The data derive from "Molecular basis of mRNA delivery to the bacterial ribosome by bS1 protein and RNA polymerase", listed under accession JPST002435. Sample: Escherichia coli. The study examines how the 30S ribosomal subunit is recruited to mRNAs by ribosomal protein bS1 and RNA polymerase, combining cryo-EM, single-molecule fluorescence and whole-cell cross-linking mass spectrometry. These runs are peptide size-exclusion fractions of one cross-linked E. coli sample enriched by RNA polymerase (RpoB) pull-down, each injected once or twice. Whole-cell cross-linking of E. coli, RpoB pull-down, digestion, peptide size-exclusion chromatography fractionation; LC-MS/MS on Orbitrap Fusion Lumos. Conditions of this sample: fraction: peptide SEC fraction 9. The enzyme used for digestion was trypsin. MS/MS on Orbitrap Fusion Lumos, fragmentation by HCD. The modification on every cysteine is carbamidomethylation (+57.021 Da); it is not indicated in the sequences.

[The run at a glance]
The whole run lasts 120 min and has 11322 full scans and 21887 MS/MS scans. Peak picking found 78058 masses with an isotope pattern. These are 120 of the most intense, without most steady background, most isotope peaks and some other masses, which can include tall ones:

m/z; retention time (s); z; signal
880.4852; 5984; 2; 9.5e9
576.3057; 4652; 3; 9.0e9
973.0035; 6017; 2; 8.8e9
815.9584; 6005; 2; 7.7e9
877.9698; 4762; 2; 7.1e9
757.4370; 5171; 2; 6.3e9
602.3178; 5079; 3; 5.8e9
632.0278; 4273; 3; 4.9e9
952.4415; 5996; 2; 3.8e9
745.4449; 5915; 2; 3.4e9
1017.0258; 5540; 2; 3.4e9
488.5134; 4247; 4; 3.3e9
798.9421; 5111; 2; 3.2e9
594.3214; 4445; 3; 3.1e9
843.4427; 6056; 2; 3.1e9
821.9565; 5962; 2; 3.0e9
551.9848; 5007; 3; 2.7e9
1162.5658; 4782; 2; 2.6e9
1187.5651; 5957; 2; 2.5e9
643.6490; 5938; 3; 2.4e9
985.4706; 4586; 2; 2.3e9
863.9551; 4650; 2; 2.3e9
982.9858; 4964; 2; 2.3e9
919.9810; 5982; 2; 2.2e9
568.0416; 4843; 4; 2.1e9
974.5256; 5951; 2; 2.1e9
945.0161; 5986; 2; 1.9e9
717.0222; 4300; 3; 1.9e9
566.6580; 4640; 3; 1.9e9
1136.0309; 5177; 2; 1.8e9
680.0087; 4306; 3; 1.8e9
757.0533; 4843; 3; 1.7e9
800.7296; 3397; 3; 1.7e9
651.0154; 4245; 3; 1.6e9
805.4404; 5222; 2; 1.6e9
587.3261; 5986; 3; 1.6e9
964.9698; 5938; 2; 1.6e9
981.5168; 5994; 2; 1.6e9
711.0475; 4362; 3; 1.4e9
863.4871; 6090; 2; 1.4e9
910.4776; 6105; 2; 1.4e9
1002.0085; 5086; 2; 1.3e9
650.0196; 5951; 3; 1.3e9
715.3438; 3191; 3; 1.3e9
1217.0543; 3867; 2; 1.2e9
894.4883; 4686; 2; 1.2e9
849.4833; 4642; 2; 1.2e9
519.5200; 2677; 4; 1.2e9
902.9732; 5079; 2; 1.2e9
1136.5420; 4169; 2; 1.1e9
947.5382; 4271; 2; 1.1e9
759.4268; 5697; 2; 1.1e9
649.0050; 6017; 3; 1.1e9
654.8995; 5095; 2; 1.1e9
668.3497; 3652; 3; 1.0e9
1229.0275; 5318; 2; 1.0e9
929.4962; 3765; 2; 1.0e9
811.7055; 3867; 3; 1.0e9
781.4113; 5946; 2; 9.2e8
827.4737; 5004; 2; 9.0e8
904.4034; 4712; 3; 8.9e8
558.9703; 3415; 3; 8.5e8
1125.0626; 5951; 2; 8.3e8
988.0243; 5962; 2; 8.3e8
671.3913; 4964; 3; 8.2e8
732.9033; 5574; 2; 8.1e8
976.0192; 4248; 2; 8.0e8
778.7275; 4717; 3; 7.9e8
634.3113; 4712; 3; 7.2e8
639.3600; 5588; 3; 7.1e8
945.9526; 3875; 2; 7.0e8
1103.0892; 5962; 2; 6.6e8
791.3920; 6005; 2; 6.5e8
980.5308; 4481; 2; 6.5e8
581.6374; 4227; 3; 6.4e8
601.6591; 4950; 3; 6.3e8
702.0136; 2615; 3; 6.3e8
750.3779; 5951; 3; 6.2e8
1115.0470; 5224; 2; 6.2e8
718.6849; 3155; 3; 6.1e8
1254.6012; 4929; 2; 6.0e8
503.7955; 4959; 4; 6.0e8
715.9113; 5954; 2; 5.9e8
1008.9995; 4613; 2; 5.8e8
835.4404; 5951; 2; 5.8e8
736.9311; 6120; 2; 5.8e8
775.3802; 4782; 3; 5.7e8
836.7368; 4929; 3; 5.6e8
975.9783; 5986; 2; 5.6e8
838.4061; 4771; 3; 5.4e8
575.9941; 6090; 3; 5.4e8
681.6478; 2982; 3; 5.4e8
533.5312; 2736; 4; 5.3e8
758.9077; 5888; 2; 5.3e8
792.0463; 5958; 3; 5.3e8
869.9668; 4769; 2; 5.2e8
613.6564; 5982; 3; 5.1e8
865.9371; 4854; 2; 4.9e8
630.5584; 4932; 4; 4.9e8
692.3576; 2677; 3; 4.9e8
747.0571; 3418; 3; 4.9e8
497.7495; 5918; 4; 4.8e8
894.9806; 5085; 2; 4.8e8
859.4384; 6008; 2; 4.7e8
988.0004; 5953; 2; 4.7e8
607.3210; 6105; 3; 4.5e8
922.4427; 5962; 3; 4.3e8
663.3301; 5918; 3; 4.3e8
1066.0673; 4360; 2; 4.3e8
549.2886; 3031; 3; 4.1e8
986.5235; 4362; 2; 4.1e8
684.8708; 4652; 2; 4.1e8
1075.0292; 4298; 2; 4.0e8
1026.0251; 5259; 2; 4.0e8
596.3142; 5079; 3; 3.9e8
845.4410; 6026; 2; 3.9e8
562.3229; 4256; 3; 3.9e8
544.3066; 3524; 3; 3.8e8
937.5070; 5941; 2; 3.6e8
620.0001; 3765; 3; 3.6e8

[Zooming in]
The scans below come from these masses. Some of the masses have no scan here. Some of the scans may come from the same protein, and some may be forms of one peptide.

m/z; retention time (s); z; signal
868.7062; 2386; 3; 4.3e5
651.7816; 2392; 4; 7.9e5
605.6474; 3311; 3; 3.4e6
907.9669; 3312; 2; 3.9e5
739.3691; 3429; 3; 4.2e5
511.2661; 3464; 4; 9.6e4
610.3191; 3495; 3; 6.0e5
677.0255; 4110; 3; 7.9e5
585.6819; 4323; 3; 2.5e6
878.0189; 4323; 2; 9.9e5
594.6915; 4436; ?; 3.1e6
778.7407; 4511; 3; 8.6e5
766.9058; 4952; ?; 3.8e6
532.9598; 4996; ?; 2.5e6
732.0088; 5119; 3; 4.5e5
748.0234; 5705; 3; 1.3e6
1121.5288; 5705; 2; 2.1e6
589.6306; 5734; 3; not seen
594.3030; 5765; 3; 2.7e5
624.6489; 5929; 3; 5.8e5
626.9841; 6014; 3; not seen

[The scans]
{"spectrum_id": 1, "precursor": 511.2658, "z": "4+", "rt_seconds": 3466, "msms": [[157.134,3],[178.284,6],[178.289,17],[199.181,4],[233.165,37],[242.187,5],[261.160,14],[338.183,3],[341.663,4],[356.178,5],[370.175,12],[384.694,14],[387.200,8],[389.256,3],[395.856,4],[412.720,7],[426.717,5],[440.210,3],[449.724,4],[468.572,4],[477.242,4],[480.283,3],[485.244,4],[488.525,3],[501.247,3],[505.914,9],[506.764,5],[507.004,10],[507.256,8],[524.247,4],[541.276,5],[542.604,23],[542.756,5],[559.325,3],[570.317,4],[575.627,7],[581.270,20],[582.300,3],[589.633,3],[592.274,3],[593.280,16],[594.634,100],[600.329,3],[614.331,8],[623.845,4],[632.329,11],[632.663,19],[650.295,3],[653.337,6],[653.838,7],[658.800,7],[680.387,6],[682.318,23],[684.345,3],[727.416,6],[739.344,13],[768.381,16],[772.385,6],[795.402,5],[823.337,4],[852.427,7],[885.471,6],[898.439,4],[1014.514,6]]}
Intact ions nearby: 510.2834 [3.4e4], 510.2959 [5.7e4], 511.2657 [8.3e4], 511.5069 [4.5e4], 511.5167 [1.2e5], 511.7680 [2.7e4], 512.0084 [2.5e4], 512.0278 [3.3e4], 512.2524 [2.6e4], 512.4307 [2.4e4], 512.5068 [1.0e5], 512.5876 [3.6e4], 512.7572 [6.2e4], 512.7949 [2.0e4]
Peak labels:
387.200 → y3 +PDR
768.381 → y6 +PFH
384.694 → y6²⁺
541.276 → y9²⁺ +ALE
542.604 → y14³⁺
575.627 → y15³⁺ +V
594.634 → y16³⁺ +G
632.329 → y17³⁺ +L
261.160 → b2 +FL
370.175 → y3-NH3
440.210 → y7-H2O²⁺
233.165 → a2
506.764 → prec-H2O⁴⁺
507.004 → prec-NH3⁴⁺
507.256 → prec-NH3⁴⁺+i
632.663 → y17³⁺+i
Match: FLGVGEKTEALEPFHPDR
Reliability: probable, 90%
From: Signal recognition particle protein (ffh, P0AGD9)

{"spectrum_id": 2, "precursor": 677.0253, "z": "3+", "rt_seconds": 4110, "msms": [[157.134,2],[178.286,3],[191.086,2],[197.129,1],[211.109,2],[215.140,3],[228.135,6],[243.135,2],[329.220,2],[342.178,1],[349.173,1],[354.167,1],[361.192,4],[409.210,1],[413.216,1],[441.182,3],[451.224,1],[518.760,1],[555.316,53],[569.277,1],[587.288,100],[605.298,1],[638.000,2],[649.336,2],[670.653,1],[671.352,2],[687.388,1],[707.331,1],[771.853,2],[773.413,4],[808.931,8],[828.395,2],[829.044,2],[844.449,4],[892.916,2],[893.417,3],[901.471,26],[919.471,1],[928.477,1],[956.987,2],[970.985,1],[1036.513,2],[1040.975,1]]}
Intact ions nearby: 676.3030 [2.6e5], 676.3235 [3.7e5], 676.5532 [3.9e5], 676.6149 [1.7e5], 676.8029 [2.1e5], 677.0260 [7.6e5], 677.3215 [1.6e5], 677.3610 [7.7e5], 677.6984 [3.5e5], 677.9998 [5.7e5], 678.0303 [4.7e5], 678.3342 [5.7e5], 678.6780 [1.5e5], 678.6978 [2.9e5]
Peak labels:
349.173 → y3 +SDK
687.388 → y12²⁺
773.413 → y14²⁺ +GD
808.931 → y15²⁺ +A
844.449 → y16²⁺ +A
901.471 → y17²⁺ +N
228.135 → b2 +VQ
342.178 → b3 +N
413.216 → b4 +A
956.987 → y18-NH3²⁺
211.109 → b2-NH3
671.352 → prec-NH3³⁺
Match: VQNAAGDIVSLRDVIESDK
Reliability: probable, 90%
From: Mannose-6-phosphate isomerase (manA, P00946)

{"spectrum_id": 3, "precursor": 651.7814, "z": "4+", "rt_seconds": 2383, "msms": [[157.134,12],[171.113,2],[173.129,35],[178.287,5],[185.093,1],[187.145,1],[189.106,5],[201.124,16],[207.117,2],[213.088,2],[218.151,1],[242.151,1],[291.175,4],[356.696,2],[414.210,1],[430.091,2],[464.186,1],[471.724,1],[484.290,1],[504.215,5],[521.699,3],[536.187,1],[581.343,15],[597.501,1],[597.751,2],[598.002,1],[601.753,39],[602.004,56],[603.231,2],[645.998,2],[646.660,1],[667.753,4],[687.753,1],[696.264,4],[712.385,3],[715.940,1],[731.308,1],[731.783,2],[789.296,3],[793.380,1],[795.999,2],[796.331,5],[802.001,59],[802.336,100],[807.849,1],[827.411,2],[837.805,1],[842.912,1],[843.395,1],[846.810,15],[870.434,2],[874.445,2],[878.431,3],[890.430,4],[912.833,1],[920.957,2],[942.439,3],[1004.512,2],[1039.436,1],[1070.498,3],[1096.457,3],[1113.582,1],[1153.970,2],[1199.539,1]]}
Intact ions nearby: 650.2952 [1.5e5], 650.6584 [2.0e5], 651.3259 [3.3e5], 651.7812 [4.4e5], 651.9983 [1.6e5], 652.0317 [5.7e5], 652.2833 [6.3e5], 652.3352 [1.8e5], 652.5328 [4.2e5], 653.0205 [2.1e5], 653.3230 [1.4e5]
Peak labels:
484.290 → y4
581.343 → y5 +P
291.175 → y5²⁺
712.385 → y6 +M
356.696 → y6²⁺
827.411 → y7 +D
414.210 → y7²⁺
942.439 → y8 +D
471.724 → y8²⁺
1070.498 → y10 +GA
1199.539 → y11 +E
807.849 → y14²⁺ +HDY
1039.436 → y18²⁺
1096.457 → y19²⁺ +N
731.308 → y19³⁺
1153.970 → y20²⁺ +D
802.001 → y21³⁺ +P
601.753 → y21⁴⁺
201.124 → b2 +TV
173.129 → a2
602.004 → y21⁴⁺+i
802.336 → y21³⁺+i
Match: TVPDNGNYEHDYEGADDMPSHIK
Reliability: confident, 99%
From: UPF0047 protein YjbQ (yjbQ, P0AF49)

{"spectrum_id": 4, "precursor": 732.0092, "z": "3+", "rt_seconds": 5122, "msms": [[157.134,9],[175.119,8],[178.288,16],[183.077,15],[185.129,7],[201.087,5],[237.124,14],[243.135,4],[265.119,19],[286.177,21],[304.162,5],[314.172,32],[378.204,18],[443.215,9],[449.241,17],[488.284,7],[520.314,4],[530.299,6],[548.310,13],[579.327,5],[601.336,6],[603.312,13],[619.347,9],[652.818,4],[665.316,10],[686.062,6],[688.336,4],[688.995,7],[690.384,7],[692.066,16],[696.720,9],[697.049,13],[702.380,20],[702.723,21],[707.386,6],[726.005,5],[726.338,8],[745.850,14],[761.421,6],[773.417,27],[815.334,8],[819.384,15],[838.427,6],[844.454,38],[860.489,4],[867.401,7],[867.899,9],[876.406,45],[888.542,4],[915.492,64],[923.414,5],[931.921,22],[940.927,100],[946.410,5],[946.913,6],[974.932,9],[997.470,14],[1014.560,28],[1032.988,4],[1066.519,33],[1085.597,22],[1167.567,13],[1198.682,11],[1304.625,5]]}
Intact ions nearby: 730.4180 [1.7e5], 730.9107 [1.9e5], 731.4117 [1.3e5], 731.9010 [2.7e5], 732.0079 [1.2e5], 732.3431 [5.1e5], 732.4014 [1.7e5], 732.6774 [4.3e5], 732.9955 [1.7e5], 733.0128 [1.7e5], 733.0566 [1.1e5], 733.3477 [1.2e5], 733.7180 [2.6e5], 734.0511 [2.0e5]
Peak labels:
175.119 → y1 +R
579.327 → y4 +QYL
707.386 → y5 +Q
838.427 → y6 +M
1066.519 → y8 +PM
1167.567 → y9 +T
1304.625 → y10 +H
652.818 → y10²⁺
688.336 → y11²⁺ +A
745.850 → y12²⁺ +D
819.384 → y13²⁺ +F
876.406 → y14²⁺ +N
940.927 → y15²⁺ +E
997.470 → y16²⁺ +I
665.316 → y16³⁺
1032.988 → y17²⁺ +A
688.995 → y17³⁺
201.087 → b2 +(ac)-SA
314.172 → b3 +I
443.215 → b4 +E
867.401 → y14-H2O²⁺
867.899 → y14-NH3²⁺
931.921 → y15-H2O²⁺
183.077 → b2-H2O
286.177 → a3
726.005 → prec-H2O³⁺
726.338 → prec-NH3³⁺
157.134 → internal AI-CO
185.129 → internal AI
243.135 → internal IE
Match: (ac)-SAIENFDAHTPMMQQYLR
Reliability: confident, 99%
From: DNA mismatch repair protein MutS (mutS, P23909)

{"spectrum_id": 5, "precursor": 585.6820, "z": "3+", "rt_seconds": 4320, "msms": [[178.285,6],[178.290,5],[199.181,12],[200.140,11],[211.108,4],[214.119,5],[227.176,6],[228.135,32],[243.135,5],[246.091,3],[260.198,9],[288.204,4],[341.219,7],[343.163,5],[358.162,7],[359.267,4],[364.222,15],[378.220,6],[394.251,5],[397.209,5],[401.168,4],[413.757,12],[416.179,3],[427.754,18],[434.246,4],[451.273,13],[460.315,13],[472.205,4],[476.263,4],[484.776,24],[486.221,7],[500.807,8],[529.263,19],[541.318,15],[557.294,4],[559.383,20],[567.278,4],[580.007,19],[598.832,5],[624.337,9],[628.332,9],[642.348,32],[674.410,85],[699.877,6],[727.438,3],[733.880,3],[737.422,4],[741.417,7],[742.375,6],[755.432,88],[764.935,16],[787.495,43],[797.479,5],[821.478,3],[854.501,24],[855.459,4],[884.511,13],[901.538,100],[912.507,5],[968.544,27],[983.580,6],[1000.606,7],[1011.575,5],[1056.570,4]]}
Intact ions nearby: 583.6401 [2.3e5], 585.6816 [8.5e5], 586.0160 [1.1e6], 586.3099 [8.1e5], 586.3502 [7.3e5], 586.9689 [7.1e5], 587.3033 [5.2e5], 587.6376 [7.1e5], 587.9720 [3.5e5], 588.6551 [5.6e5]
Peak labels:
260.198 → y2 +IK
359.267 → y3 +V
460.315 → y4 +T
559.383 → y5 +V
674.410 → y6 +D
787.495 → y7 +I
394.251 → y7²⁺
901.538 → y8 +N
451.273 → y8²⁺
1000.606 → y9 +V
500.807 → y9²⁺
764.935 → y14²⁺
821.478 → y15²⁺ +L
227.176 → b2 +LL
642.348 → b6
755.432 → b7 +I
378.220 → b7²⁺
854.501 → b8 +V
427.754 → b8²⁺
968.544 → b9 +N
484.776 → b9²⁺
541.318 → b10²⁺ +I
598.832 → b11²⁺ +D
884.511 → y8-NH3
983.580 → y9-NH3
624.337 → b6-H2O
737.422 → b7-H2O
476.263 → b9-NH3²⁺
199.181 → a2
727.438 → a7
580.007 → prec-NH3³⁺
200.140 → internal NI-CO
214.119 → internal VN
228.135 → internal NI
343.163 → internal NID
401.168 → internal DGDI
416.179 → internal KDGD
Match: LLKDGDIVNIDVTVIK
Reliability: confident, 99%
From: Methionine aminopeptidase (map, P0AE20)

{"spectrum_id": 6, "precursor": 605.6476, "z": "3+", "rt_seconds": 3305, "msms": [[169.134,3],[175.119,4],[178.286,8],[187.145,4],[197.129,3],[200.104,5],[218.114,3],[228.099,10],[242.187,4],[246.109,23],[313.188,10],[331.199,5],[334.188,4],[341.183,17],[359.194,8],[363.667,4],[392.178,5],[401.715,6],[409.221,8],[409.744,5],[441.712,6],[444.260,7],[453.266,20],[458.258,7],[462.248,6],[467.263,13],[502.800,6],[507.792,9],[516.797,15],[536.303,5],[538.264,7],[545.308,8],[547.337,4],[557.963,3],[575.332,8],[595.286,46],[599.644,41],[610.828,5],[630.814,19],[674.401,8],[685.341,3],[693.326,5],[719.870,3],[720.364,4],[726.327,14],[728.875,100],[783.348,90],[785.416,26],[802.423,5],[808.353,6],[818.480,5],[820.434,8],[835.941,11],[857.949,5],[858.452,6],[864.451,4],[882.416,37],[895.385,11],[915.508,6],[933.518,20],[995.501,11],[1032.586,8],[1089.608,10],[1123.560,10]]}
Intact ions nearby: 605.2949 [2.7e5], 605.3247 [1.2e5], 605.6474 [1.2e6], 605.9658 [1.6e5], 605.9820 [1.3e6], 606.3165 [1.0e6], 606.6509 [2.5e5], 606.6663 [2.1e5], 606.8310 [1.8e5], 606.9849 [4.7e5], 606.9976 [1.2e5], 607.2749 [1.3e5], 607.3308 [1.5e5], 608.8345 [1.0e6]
Peak labels:
175.119 → y1 +R
409.221 → y3 +AY
538.264 → y4 +E
595.286 → y5 +G
726.327 → y6 +M
363.667 → y6²⁺
783.348 → y7 +G
392.178 → y7²⁺
882.416 → y8 +V
441.712 → y8²⁺
995.501 → y9 +I
1123.560 → y10 +Q
630.814 → y11²⁺ +H
728.875 → y13²⁺ +PV
785.416 → y14²⁺ +L
835.941 → y15²⁺ +T
864.451 → y16²⁺ +G
246.109 → b3 +SGT
359.194 → b4 +L
820.434 → b8
933.518 → b9 +I
467.263 → b9²⁺
1032.586 → b10 +V
516.797 → b10²⁺
1089.608 → b11 +G
545.308 → b11²⁺
610.828 → b12²⁺ +M
719.870 → y13-H2O²⁺
720.364 → y13-NH3²⁺
228.099 → b3-H2O
341.183 → b4-H2O
802.423 → b8-H2O
401.715 → b8-H2O²⁺
915.508 → b9-H2O
458.258 → b9-H2O²⁺
507.792 → b10-H2O²⁺
536.303 → b11-H2O²⁺
218.114 → a3
331.199 → a4
599.644 → prec-H2O³⁺
169.134 → internal PV-CO
197.129 → internal PV
334.188 → internal PVH
462.248 → internal PVHQ
575.332 → internal PVHQI
674.401 → internal PVHQIV
Match: SGTLPVHQIVGMGEAYR
Reliability: confident, 99%
From: Cysteine desulfurase IscS (iscS, P0A6B9)

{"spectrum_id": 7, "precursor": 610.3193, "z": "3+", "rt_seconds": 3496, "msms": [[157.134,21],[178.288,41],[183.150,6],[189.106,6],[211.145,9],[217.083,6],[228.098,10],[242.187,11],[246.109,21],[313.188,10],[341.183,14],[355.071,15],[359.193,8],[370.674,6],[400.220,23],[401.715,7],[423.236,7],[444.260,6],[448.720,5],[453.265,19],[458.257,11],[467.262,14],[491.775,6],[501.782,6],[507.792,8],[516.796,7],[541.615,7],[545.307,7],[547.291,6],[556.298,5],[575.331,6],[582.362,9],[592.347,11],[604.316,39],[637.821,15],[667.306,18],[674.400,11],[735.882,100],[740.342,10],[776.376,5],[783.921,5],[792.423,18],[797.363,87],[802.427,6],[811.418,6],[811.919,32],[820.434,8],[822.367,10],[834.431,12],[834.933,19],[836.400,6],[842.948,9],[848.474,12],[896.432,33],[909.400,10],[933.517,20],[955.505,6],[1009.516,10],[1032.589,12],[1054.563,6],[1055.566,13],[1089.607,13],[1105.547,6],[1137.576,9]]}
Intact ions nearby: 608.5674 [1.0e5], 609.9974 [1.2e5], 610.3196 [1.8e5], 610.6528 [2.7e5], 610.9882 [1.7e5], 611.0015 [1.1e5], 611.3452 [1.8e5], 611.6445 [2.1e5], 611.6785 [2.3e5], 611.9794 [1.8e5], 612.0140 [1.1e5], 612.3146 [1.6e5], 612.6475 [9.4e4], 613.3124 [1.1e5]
Peak labels:
740.342 → y6
370.674 → y6²⁺
797.363 → y7 +G
896.432 → y8 +V
448.720 → y8²⁺
1009.516 → y9 +I
1137.576 → y10 +Q
637.821 → y11²⁺ +H
735.882 → y13²⁺ +PV
792.423 → y14²⁺ +L
842.948 → y15²⁺ +T
246.109 → b3 +SGT
359.193 → b4 +L
820.434 → b8
933.517 → b9 +I
467.262 → b9²⁺
1032.589 → b10 +V
516.796 → b10²⁺
1089.607 → b11 +G
545.307 → b11²⁺
834.431 → y15-NH3²⁺
228.098 → b3-H2O
341.183 → b4-H2O
802.427 → b8-H2O
401.715 → b8-H2O²⁺
458.257 → b9-H2O²⁺
507.792 → b10-H2O²⁺
604.316 → prec-H2O³⁺
183.150 → internal LP-CO
211.145 → internal LP
575.331 → internal PVHQI
674.400 → internal PVHQIV
834.933 → y15-NH3²⁺+i
Match: SGTLPVHQIVGMGE(me)AYR
Reliability: possible, 45%
Lower-ranked matches: SGTLPVHQIVGMGEAYR(me) [possible, 40%]
These differ only in where the modification sits.
From: Cysteine desulfurase IscS (iscS, P0A6B9)

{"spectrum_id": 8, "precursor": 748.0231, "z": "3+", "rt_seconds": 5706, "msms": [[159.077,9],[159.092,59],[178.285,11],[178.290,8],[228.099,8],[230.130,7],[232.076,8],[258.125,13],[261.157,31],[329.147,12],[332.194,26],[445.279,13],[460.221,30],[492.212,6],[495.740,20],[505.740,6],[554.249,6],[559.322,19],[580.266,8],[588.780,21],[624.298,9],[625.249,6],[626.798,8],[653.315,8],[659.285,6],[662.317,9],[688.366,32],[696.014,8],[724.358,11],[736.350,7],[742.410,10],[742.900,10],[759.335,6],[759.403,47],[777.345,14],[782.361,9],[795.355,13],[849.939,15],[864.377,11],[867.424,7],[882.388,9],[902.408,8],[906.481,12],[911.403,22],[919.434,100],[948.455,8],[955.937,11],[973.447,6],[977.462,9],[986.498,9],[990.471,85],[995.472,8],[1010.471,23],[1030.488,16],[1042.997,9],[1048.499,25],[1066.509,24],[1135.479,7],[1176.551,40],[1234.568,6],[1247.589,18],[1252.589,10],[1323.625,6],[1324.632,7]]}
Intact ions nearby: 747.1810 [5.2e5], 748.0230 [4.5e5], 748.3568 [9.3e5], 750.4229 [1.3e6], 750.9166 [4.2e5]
Peak labels:
261.157 → y2 +NK
332.194 → y3 +A
445.279 → y4 +L
559.322 → y5 +N
688.366 → y6 +E
759.403 → y7 +A
919.434 → y8 +C
460.221 → y8²⁺
990.471 → y9 +A
495.740 → y9²⁺
1176.551 → y10 +W
588.780 → y10²⁺
1247.589 → y11 +A
624.298 → y11²⁺
724.358 → y13²⁺ +SL
948.455 → y17²⁺
159.077 → b2 +GT
625.249 → b6
795.355 → b8 +GL
882.388 → b9 +S
995.472 → b10 +L
1066.509 → b11 +A
1252.589 → b12 +W
1323.625 → b13 +A
902.408 → y8-NH3
973.447 → y9-NH3
580.266 → y10-NH3²⁺
228.099 → b3-H2O
329.147 → b4-H2O
492.212 → b5-H2O
777.345 → b8-H2O
864.377 → b9-H2O
977.462 → b10-H2O
1048.499 → b11-H2O
1234.568 → b12-H2O
230.130 → internal AW-CO
232.076 → internal AC
258.125 → internal AW
159.092 → immonium W
1324.632 → b13+i
Match: GTSTYDGLSLAWACAENLANK
Reliability: confident, 99%
From: DNA mismatch repair protein MutS (mutS, P23909)

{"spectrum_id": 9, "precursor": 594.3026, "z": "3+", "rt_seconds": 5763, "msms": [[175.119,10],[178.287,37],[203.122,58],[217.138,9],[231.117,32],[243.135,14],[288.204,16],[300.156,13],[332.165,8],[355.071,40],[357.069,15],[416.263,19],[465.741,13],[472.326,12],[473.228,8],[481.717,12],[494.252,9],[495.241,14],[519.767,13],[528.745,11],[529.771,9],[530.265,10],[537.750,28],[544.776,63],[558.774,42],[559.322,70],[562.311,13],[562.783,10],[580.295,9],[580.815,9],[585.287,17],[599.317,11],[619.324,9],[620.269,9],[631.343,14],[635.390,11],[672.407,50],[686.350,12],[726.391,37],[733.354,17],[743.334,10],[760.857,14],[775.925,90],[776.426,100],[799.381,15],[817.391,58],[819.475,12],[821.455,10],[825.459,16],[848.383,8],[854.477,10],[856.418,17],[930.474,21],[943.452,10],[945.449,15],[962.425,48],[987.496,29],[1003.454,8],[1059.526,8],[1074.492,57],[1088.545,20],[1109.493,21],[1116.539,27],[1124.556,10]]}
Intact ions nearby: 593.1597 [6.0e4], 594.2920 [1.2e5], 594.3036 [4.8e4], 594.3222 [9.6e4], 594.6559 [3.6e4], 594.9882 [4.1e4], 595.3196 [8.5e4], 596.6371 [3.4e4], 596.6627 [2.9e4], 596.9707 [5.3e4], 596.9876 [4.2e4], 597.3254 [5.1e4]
Peak labels:
175.119 → y1 +R
288.204 → y2 +L
416.263 → y3 +Q
559.322 → y4 +E(me)
672.407 → y5 +L
819.475 → y6 +F
494.252 → y12³⁺
620.269 → b6
733.354 → b7 +L
962.425 → b9 +ND
481.717 → b9²⁺
1109.493 → b10 +F
Match: KGDGFDLNDFLE(me)QLR
Reliability: probable, 90%
From: Signal recognition particle protein (ffh, P0AGD9)

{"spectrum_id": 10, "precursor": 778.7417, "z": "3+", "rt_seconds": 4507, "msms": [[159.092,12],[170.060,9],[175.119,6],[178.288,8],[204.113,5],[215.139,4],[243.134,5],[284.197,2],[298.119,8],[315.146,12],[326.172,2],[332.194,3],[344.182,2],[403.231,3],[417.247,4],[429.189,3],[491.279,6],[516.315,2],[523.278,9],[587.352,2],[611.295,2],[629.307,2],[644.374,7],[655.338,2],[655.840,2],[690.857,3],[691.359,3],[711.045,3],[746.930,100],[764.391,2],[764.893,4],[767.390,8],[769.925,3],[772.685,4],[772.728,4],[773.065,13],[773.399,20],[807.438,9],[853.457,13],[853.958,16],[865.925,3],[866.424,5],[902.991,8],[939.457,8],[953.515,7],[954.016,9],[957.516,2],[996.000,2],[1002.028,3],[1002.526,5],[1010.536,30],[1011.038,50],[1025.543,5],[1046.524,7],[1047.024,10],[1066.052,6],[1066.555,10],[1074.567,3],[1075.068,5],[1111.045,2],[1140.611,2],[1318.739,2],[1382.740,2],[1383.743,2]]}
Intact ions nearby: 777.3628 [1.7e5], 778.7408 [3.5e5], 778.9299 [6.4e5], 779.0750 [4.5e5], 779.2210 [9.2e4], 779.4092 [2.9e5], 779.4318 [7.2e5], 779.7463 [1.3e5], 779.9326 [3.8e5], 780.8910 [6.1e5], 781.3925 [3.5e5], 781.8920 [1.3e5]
Peak labels:
332.194 → y3 +GQK
403.231 → y4 +A
516.315 → y5 +L
587.352 → y6 +A
644.374 → y7 +G
807.438 → y8 +Y
1025.543 → y10 +AF
853.457 → y16²⁺
902.991 → y17²⁺ +V
953.515 → y18²⁺ +T
1010.536 → y19²⁺ +N
1074.567 → y20²⁺ +Q
315.146 → b2 +WQ
429.189 → b3 +N
629.307 → b5 +TV
655.338 → b11²⁺
690.857 → b12²⁺ +A
764.391 → b13²⁺ +F
1066.052 → y20-NH3²⁺
298.119 → b2-NH3
611.295 → b5-H2O
865.925 → b15-NH3²⁺
773.065 → prec-NH3³⁺
159.092 → immonium W
655.840 → b11²⁺+i
691.359 → b12²⁺+i
764.893 → b13²⁺+i
773.399 → prec-NH3³⁺+i
853.958 → y16²⁺+i
866.424 → b15-NH3²⁺+i
954.016 → y18²⁺+i
1011.038 → y19²⁺+i
1066.555 → y20-NH3²⁺+i
1075.068 → y20²⁺+i
Match: WQNTVGRPELQAFYGALAGQK
Reliability: confident, 99%
From: Type IV methyl-directed restriction enzyme EcoKMrr (mrr, P24202)

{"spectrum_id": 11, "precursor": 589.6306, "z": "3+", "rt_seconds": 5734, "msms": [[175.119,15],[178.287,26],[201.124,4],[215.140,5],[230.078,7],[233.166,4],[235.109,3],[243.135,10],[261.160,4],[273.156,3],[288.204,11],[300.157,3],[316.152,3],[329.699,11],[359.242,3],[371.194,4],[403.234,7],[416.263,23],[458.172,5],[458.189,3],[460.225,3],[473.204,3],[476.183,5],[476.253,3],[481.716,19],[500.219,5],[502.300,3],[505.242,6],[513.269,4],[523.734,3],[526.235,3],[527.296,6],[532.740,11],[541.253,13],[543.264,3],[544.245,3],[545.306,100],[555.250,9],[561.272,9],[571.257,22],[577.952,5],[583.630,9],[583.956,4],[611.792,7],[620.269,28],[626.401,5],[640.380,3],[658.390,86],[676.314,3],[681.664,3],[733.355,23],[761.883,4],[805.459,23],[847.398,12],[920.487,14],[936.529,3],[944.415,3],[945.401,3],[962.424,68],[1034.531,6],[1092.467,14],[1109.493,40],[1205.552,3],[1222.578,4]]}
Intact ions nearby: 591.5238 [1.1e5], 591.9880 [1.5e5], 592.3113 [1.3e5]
Compared with scan 9, this peptide measures about 14.02 Da lighter. Shared peaks include that scan's b6, b7, b9, b9²⁺, b10, y1, y2 and y3. Shifted by that mass: that scan's y4 to 545.306, y5 to 658.390, y6 to 805.459.
Peak labels:
175.119 → y1 +R
288.204 → y2 +L
416.263 → y3 +Q
545.306 → y4 +E
273.156 → y4²⁺
658.390 → y5 +L
329.699 → y5²⁺
805.459 → y6 +F
403.234 → y6²⁺
920.487 → y7 +D
1034.531 → y8 +N
505.242 → b5
620.269 → b6 +D
733.355 → b7 +L
847.398 → b8 +N
962.424 → b9 +D
481.716 → b9²⁺
1109.493 → b10 +F
555.250 → b10²⁺
1222.578 → b11 +L
611.792 → b11²⁺
676.314 → b12²⁺ +E
527.296 → y4-H2O
640.380 → y5-H2O
944.415 → b9-H2O
945.401 → b9-NH3
473.204 → b9-NH3²⁺
1092.467 → b10-NH3
1205.552 → b11-NH3
583.630 → prec-H2O³⁺
583.956 → prec-NH3³⁺
215.140 → internal LE-CO
230.078 → internal ND
233.166 → internal FL-CO
243.135 → internal LE
261.160 → internal FL
371.194 → internal LEQ
458.189 → internal DLND
Match: KGDGFDLNDFLEQLR
Reliability: confident, 99%
From: Signal recognition particle protein (ffh, P0AGD9)

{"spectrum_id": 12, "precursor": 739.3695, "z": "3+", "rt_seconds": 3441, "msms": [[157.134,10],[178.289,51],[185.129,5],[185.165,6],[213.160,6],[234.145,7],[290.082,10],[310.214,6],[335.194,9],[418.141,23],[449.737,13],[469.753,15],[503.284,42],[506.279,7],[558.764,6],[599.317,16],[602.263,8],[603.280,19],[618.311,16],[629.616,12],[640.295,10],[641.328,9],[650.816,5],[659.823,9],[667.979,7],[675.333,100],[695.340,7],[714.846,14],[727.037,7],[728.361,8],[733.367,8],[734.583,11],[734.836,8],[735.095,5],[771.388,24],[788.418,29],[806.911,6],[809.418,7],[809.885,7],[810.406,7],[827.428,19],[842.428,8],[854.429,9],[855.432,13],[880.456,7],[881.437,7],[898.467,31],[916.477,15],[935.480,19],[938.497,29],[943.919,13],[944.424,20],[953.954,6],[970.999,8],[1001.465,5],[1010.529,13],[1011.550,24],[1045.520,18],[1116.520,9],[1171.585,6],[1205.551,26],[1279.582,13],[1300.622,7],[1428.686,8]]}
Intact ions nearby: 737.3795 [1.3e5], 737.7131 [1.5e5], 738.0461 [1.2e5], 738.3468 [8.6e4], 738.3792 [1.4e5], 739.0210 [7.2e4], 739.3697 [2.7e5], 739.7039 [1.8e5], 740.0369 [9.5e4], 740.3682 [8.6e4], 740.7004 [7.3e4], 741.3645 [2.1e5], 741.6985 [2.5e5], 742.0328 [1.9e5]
Peak labels:
234.145 → y2 +SK
335.194 → y3 +T
503.284 → y5 +PA
618.311 → y6 +D
675.333 → y7 +G
788.418 → y8 +I
916.477 → y9 +Q
1045.520 → y10 +E
1205.551 → y11 +C
603.280 → y11²⁺
659.823 → y12²⁺ +I
695.340 → y13²⁺ +A
213.160 → b2 +LV
641.328 → b6
728.361 → b7 +S
827.428 → b8 +V
898.467 → b9 +A
1011.550 → b10 +I
1171.585 → b11 +C
1300.622 → b12 +E
1428.686 → b13 +Q
771.388 → y8-NH3
449.737 → y9-H2O²⁺
650.816 → y12-H2O²⁺
809.418 → b8-H2O
810.406 → b8-NH3
880.456 → b9-H2O
185.165 → a2
733.367 → prec-H2O³⁺
157.134 → internal AI-CO
185.129 → internal AI
290.082 → internal CE
418.141 → internal CEQ
Match: LVNQGESVAICEQIGDPATSK
Reliability: confident, 99%
From: DNA mismatch repair protein MutS (mutS, P23909)

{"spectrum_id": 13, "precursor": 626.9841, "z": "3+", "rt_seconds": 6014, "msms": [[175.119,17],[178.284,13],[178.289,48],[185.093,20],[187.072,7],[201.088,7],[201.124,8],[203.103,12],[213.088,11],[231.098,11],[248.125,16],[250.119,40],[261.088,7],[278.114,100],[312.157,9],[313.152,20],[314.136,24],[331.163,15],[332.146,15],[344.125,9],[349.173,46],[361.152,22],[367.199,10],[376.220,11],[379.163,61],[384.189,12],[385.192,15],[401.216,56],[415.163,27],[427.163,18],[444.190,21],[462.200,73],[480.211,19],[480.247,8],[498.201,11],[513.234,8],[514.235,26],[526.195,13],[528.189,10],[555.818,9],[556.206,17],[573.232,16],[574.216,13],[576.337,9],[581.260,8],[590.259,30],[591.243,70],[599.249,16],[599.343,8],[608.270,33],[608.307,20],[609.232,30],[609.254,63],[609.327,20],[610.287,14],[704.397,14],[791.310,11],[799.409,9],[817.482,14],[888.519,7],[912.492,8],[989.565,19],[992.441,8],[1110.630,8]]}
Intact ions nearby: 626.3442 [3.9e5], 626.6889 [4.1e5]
Peak labels:
376.220 → y3 +TQK
576.337 → y5 +SI
704.397 → y6 +Q
817.482 → y7 +L
888.519 → y8 +A
989.565 → y9 +T
187.072 → b2 +DA
791.310 → b7
Match: DAMMENVVTALQSITQK
Reliability: probable, 90%
From: RNA-splicing ligase RtcB (rtcB, P46850)

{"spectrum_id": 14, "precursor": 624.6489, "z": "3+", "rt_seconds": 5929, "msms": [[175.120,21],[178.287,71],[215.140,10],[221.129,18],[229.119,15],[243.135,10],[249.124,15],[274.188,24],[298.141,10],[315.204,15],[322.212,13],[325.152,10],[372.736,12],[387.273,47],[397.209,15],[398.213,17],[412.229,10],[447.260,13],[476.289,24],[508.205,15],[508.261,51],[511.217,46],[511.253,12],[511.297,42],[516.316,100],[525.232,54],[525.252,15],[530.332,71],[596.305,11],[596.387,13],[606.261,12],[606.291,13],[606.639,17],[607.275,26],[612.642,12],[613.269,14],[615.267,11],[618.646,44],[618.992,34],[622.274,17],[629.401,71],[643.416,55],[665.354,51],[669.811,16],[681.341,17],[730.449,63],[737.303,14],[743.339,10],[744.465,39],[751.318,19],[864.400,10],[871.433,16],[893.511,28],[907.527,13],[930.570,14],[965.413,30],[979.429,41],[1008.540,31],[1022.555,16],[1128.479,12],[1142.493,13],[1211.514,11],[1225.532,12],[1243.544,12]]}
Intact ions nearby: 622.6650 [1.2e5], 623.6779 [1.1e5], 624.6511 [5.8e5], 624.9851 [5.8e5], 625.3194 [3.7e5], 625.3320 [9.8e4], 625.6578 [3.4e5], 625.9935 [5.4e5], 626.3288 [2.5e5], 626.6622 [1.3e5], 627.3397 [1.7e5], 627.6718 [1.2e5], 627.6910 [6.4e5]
Peak labels:
175.120 → y1 +R
274.188 → y2 +V
387.273 → y3 +L
516.316 → y4 +E
629.401 → y5 +I
315.204 → y5²⁺
730.449 → y6 +T
893.511 → y7 +Y
447.260 → y7²⁺
1008.540 → y8 +D
508.261 → y12³⁺
249.124 → b2 +FT
622.274 → b5 +TEE(me)
751.318 → b6 +E
864.400 → b7 +I
979.429 → b8 +D
1142.493 → b9 +Y
1243.544 → b10 +T
1225.532 → b10-H2O
221.129 → a2
618.646 → prec-H2O³⁺
Match: FTTEE(me)EIDYTIELVR
Reliability: possible, 40%
Lower-ranked matches: FTTE(me)EEIDYTIELVR [possible, 40%]; FTTEEE(me)IDYTIELVR [unlikely, 10%]
These differ only in where the modification sits.
From: Cysteine desulfurase IscS (iscS, P0A6B9)

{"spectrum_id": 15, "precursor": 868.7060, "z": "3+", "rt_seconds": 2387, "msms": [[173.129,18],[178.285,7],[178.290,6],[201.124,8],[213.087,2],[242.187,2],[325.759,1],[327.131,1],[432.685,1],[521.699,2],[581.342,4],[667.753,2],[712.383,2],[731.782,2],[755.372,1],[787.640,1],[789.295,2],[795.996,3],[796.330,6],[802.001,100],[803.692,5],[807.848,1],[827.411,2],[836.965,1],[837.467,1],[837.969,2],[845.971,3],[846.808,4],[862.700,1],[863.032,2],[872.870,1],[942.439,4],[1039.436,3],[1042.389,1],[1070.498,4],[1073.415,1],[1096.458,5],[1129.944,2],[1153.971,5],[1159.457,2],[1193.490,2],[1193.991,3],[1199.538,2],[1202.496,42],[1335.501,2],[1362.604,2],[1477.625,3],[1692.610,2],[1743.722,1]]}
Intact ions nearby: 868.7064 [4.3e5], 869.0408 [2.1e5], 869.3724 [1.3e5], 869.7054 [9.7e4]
Same neutral mass as scan 3, in a different charge state and at about the same time. Recurring here: that scan's y8, y10, y11, y14²⁺, y18²⁺, y19²⁺, y20²⁺ and y21³⁺.
Peak labels:
581.342 → y5
712.383 → y6 +M
827.411 → y7 +D
942.439 → y8 +D
1070.498 → y10 +GA
1199.538 → y11 +E
1362.604 → y12 +Y
1477.625 → y13 +D
807.848 → y14²⁺ +H
1743.722 → y15 +E
1039.436 → y18²⁺ +GNY
1096.458 → y19²⁺ +N
1153.971 → y20²⁺ +D
1202.496 → y21²⁺ +P
802.001 → y21³⁺
201.124 → b2 +TV
242.187 → y2-H2O
1193.490 → y21-H2O²⁺
1193.991 → y21-NH3²⁺
173.129 → a2
862.700 → prec-H2O³⁺
863.032 → prec-NH3³⁺
213.087 → internal PD
327.131 → internal PDN
Match: TVPDNGNYEHDYEGADDMPSHIK
Reliability: confident, 99%
From: UPF0047 protein YjbQ (yjbQ, P0AF49)

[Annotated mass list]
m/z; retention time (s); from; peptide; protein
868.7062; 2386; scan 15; TVPDNGNYEHDYEGADDMPSHIK; yjbQ
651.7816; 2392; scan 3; TVPDNGNYEHDYEGADDMPSHIK; yjbQ
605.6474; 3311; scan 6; SGTLPVHQIVGMGEAYR; iscS
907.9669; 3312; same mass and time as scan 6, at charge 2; SGTLPVHQIVGMGEAYR; iscS
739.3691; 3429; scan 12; LVNQGESVAICEQIGDPATSK; mutS
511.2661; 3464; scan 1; FLGVGEKTEALEPFHPDR; ffh
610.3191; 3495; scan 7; SGTLPVHQIVGMGE(me)AYR (site uncertain); iscS
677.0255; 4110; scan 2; VQNAAGDIVSLRDVIESDK; manA
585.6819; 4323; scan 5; LLKDGDIVNIDVTVIK; map
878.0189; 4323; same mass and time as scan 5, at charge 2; LLKDGDIVNIDVTVIK; map
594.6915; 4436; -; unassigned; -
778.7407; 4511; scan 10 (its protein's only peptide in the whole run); WQNTVGRPELQAFYGALAGQK; mrr (rests on one peptide)
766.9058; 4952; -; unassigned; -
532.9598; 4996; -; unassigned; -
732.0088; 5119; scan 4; (ac)-SAIENFDAHTPMMQQYLR; mutS
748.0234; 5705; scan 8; GTSTYDGLSLAWACAENLANK; mutS
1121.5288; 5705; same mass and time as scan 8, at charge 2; GTSTYDGLSLAWACAENLANK; mutS
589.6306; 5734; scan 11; KGDGFDLNDFLEQLR; ffh
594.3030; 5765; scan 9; KGDGFDLNDFLE(me)QLR; ffh
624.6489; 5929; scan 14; FTTEE(me)EIDYTIELVR (site uncertain); iscS
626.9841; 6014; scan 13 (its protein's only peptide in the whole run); DAMMENVVTALQSITQK; rtcB (rests on one peptide)

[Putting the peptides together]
- Scans 1, 9 and 11: 2 peptides of Signal recognition particle protein (ffh, P0AGD9). These scans cover residues 272-289 and 325-339 of its 453 residues.
- Scans 4, 8 and 12: 3 peptides of DNA mismatch repair protein MutS (mutS, P23909). These scans cover residues 2-19, 83-103 and 698-718 of its 853 residues.
- Scans 6, 7 and 14: 2 peptides of Cysteine desulfurase IscS (iscS, P0A6B9). These scans cover residues 241-257 and 360-374 of its 404 residues.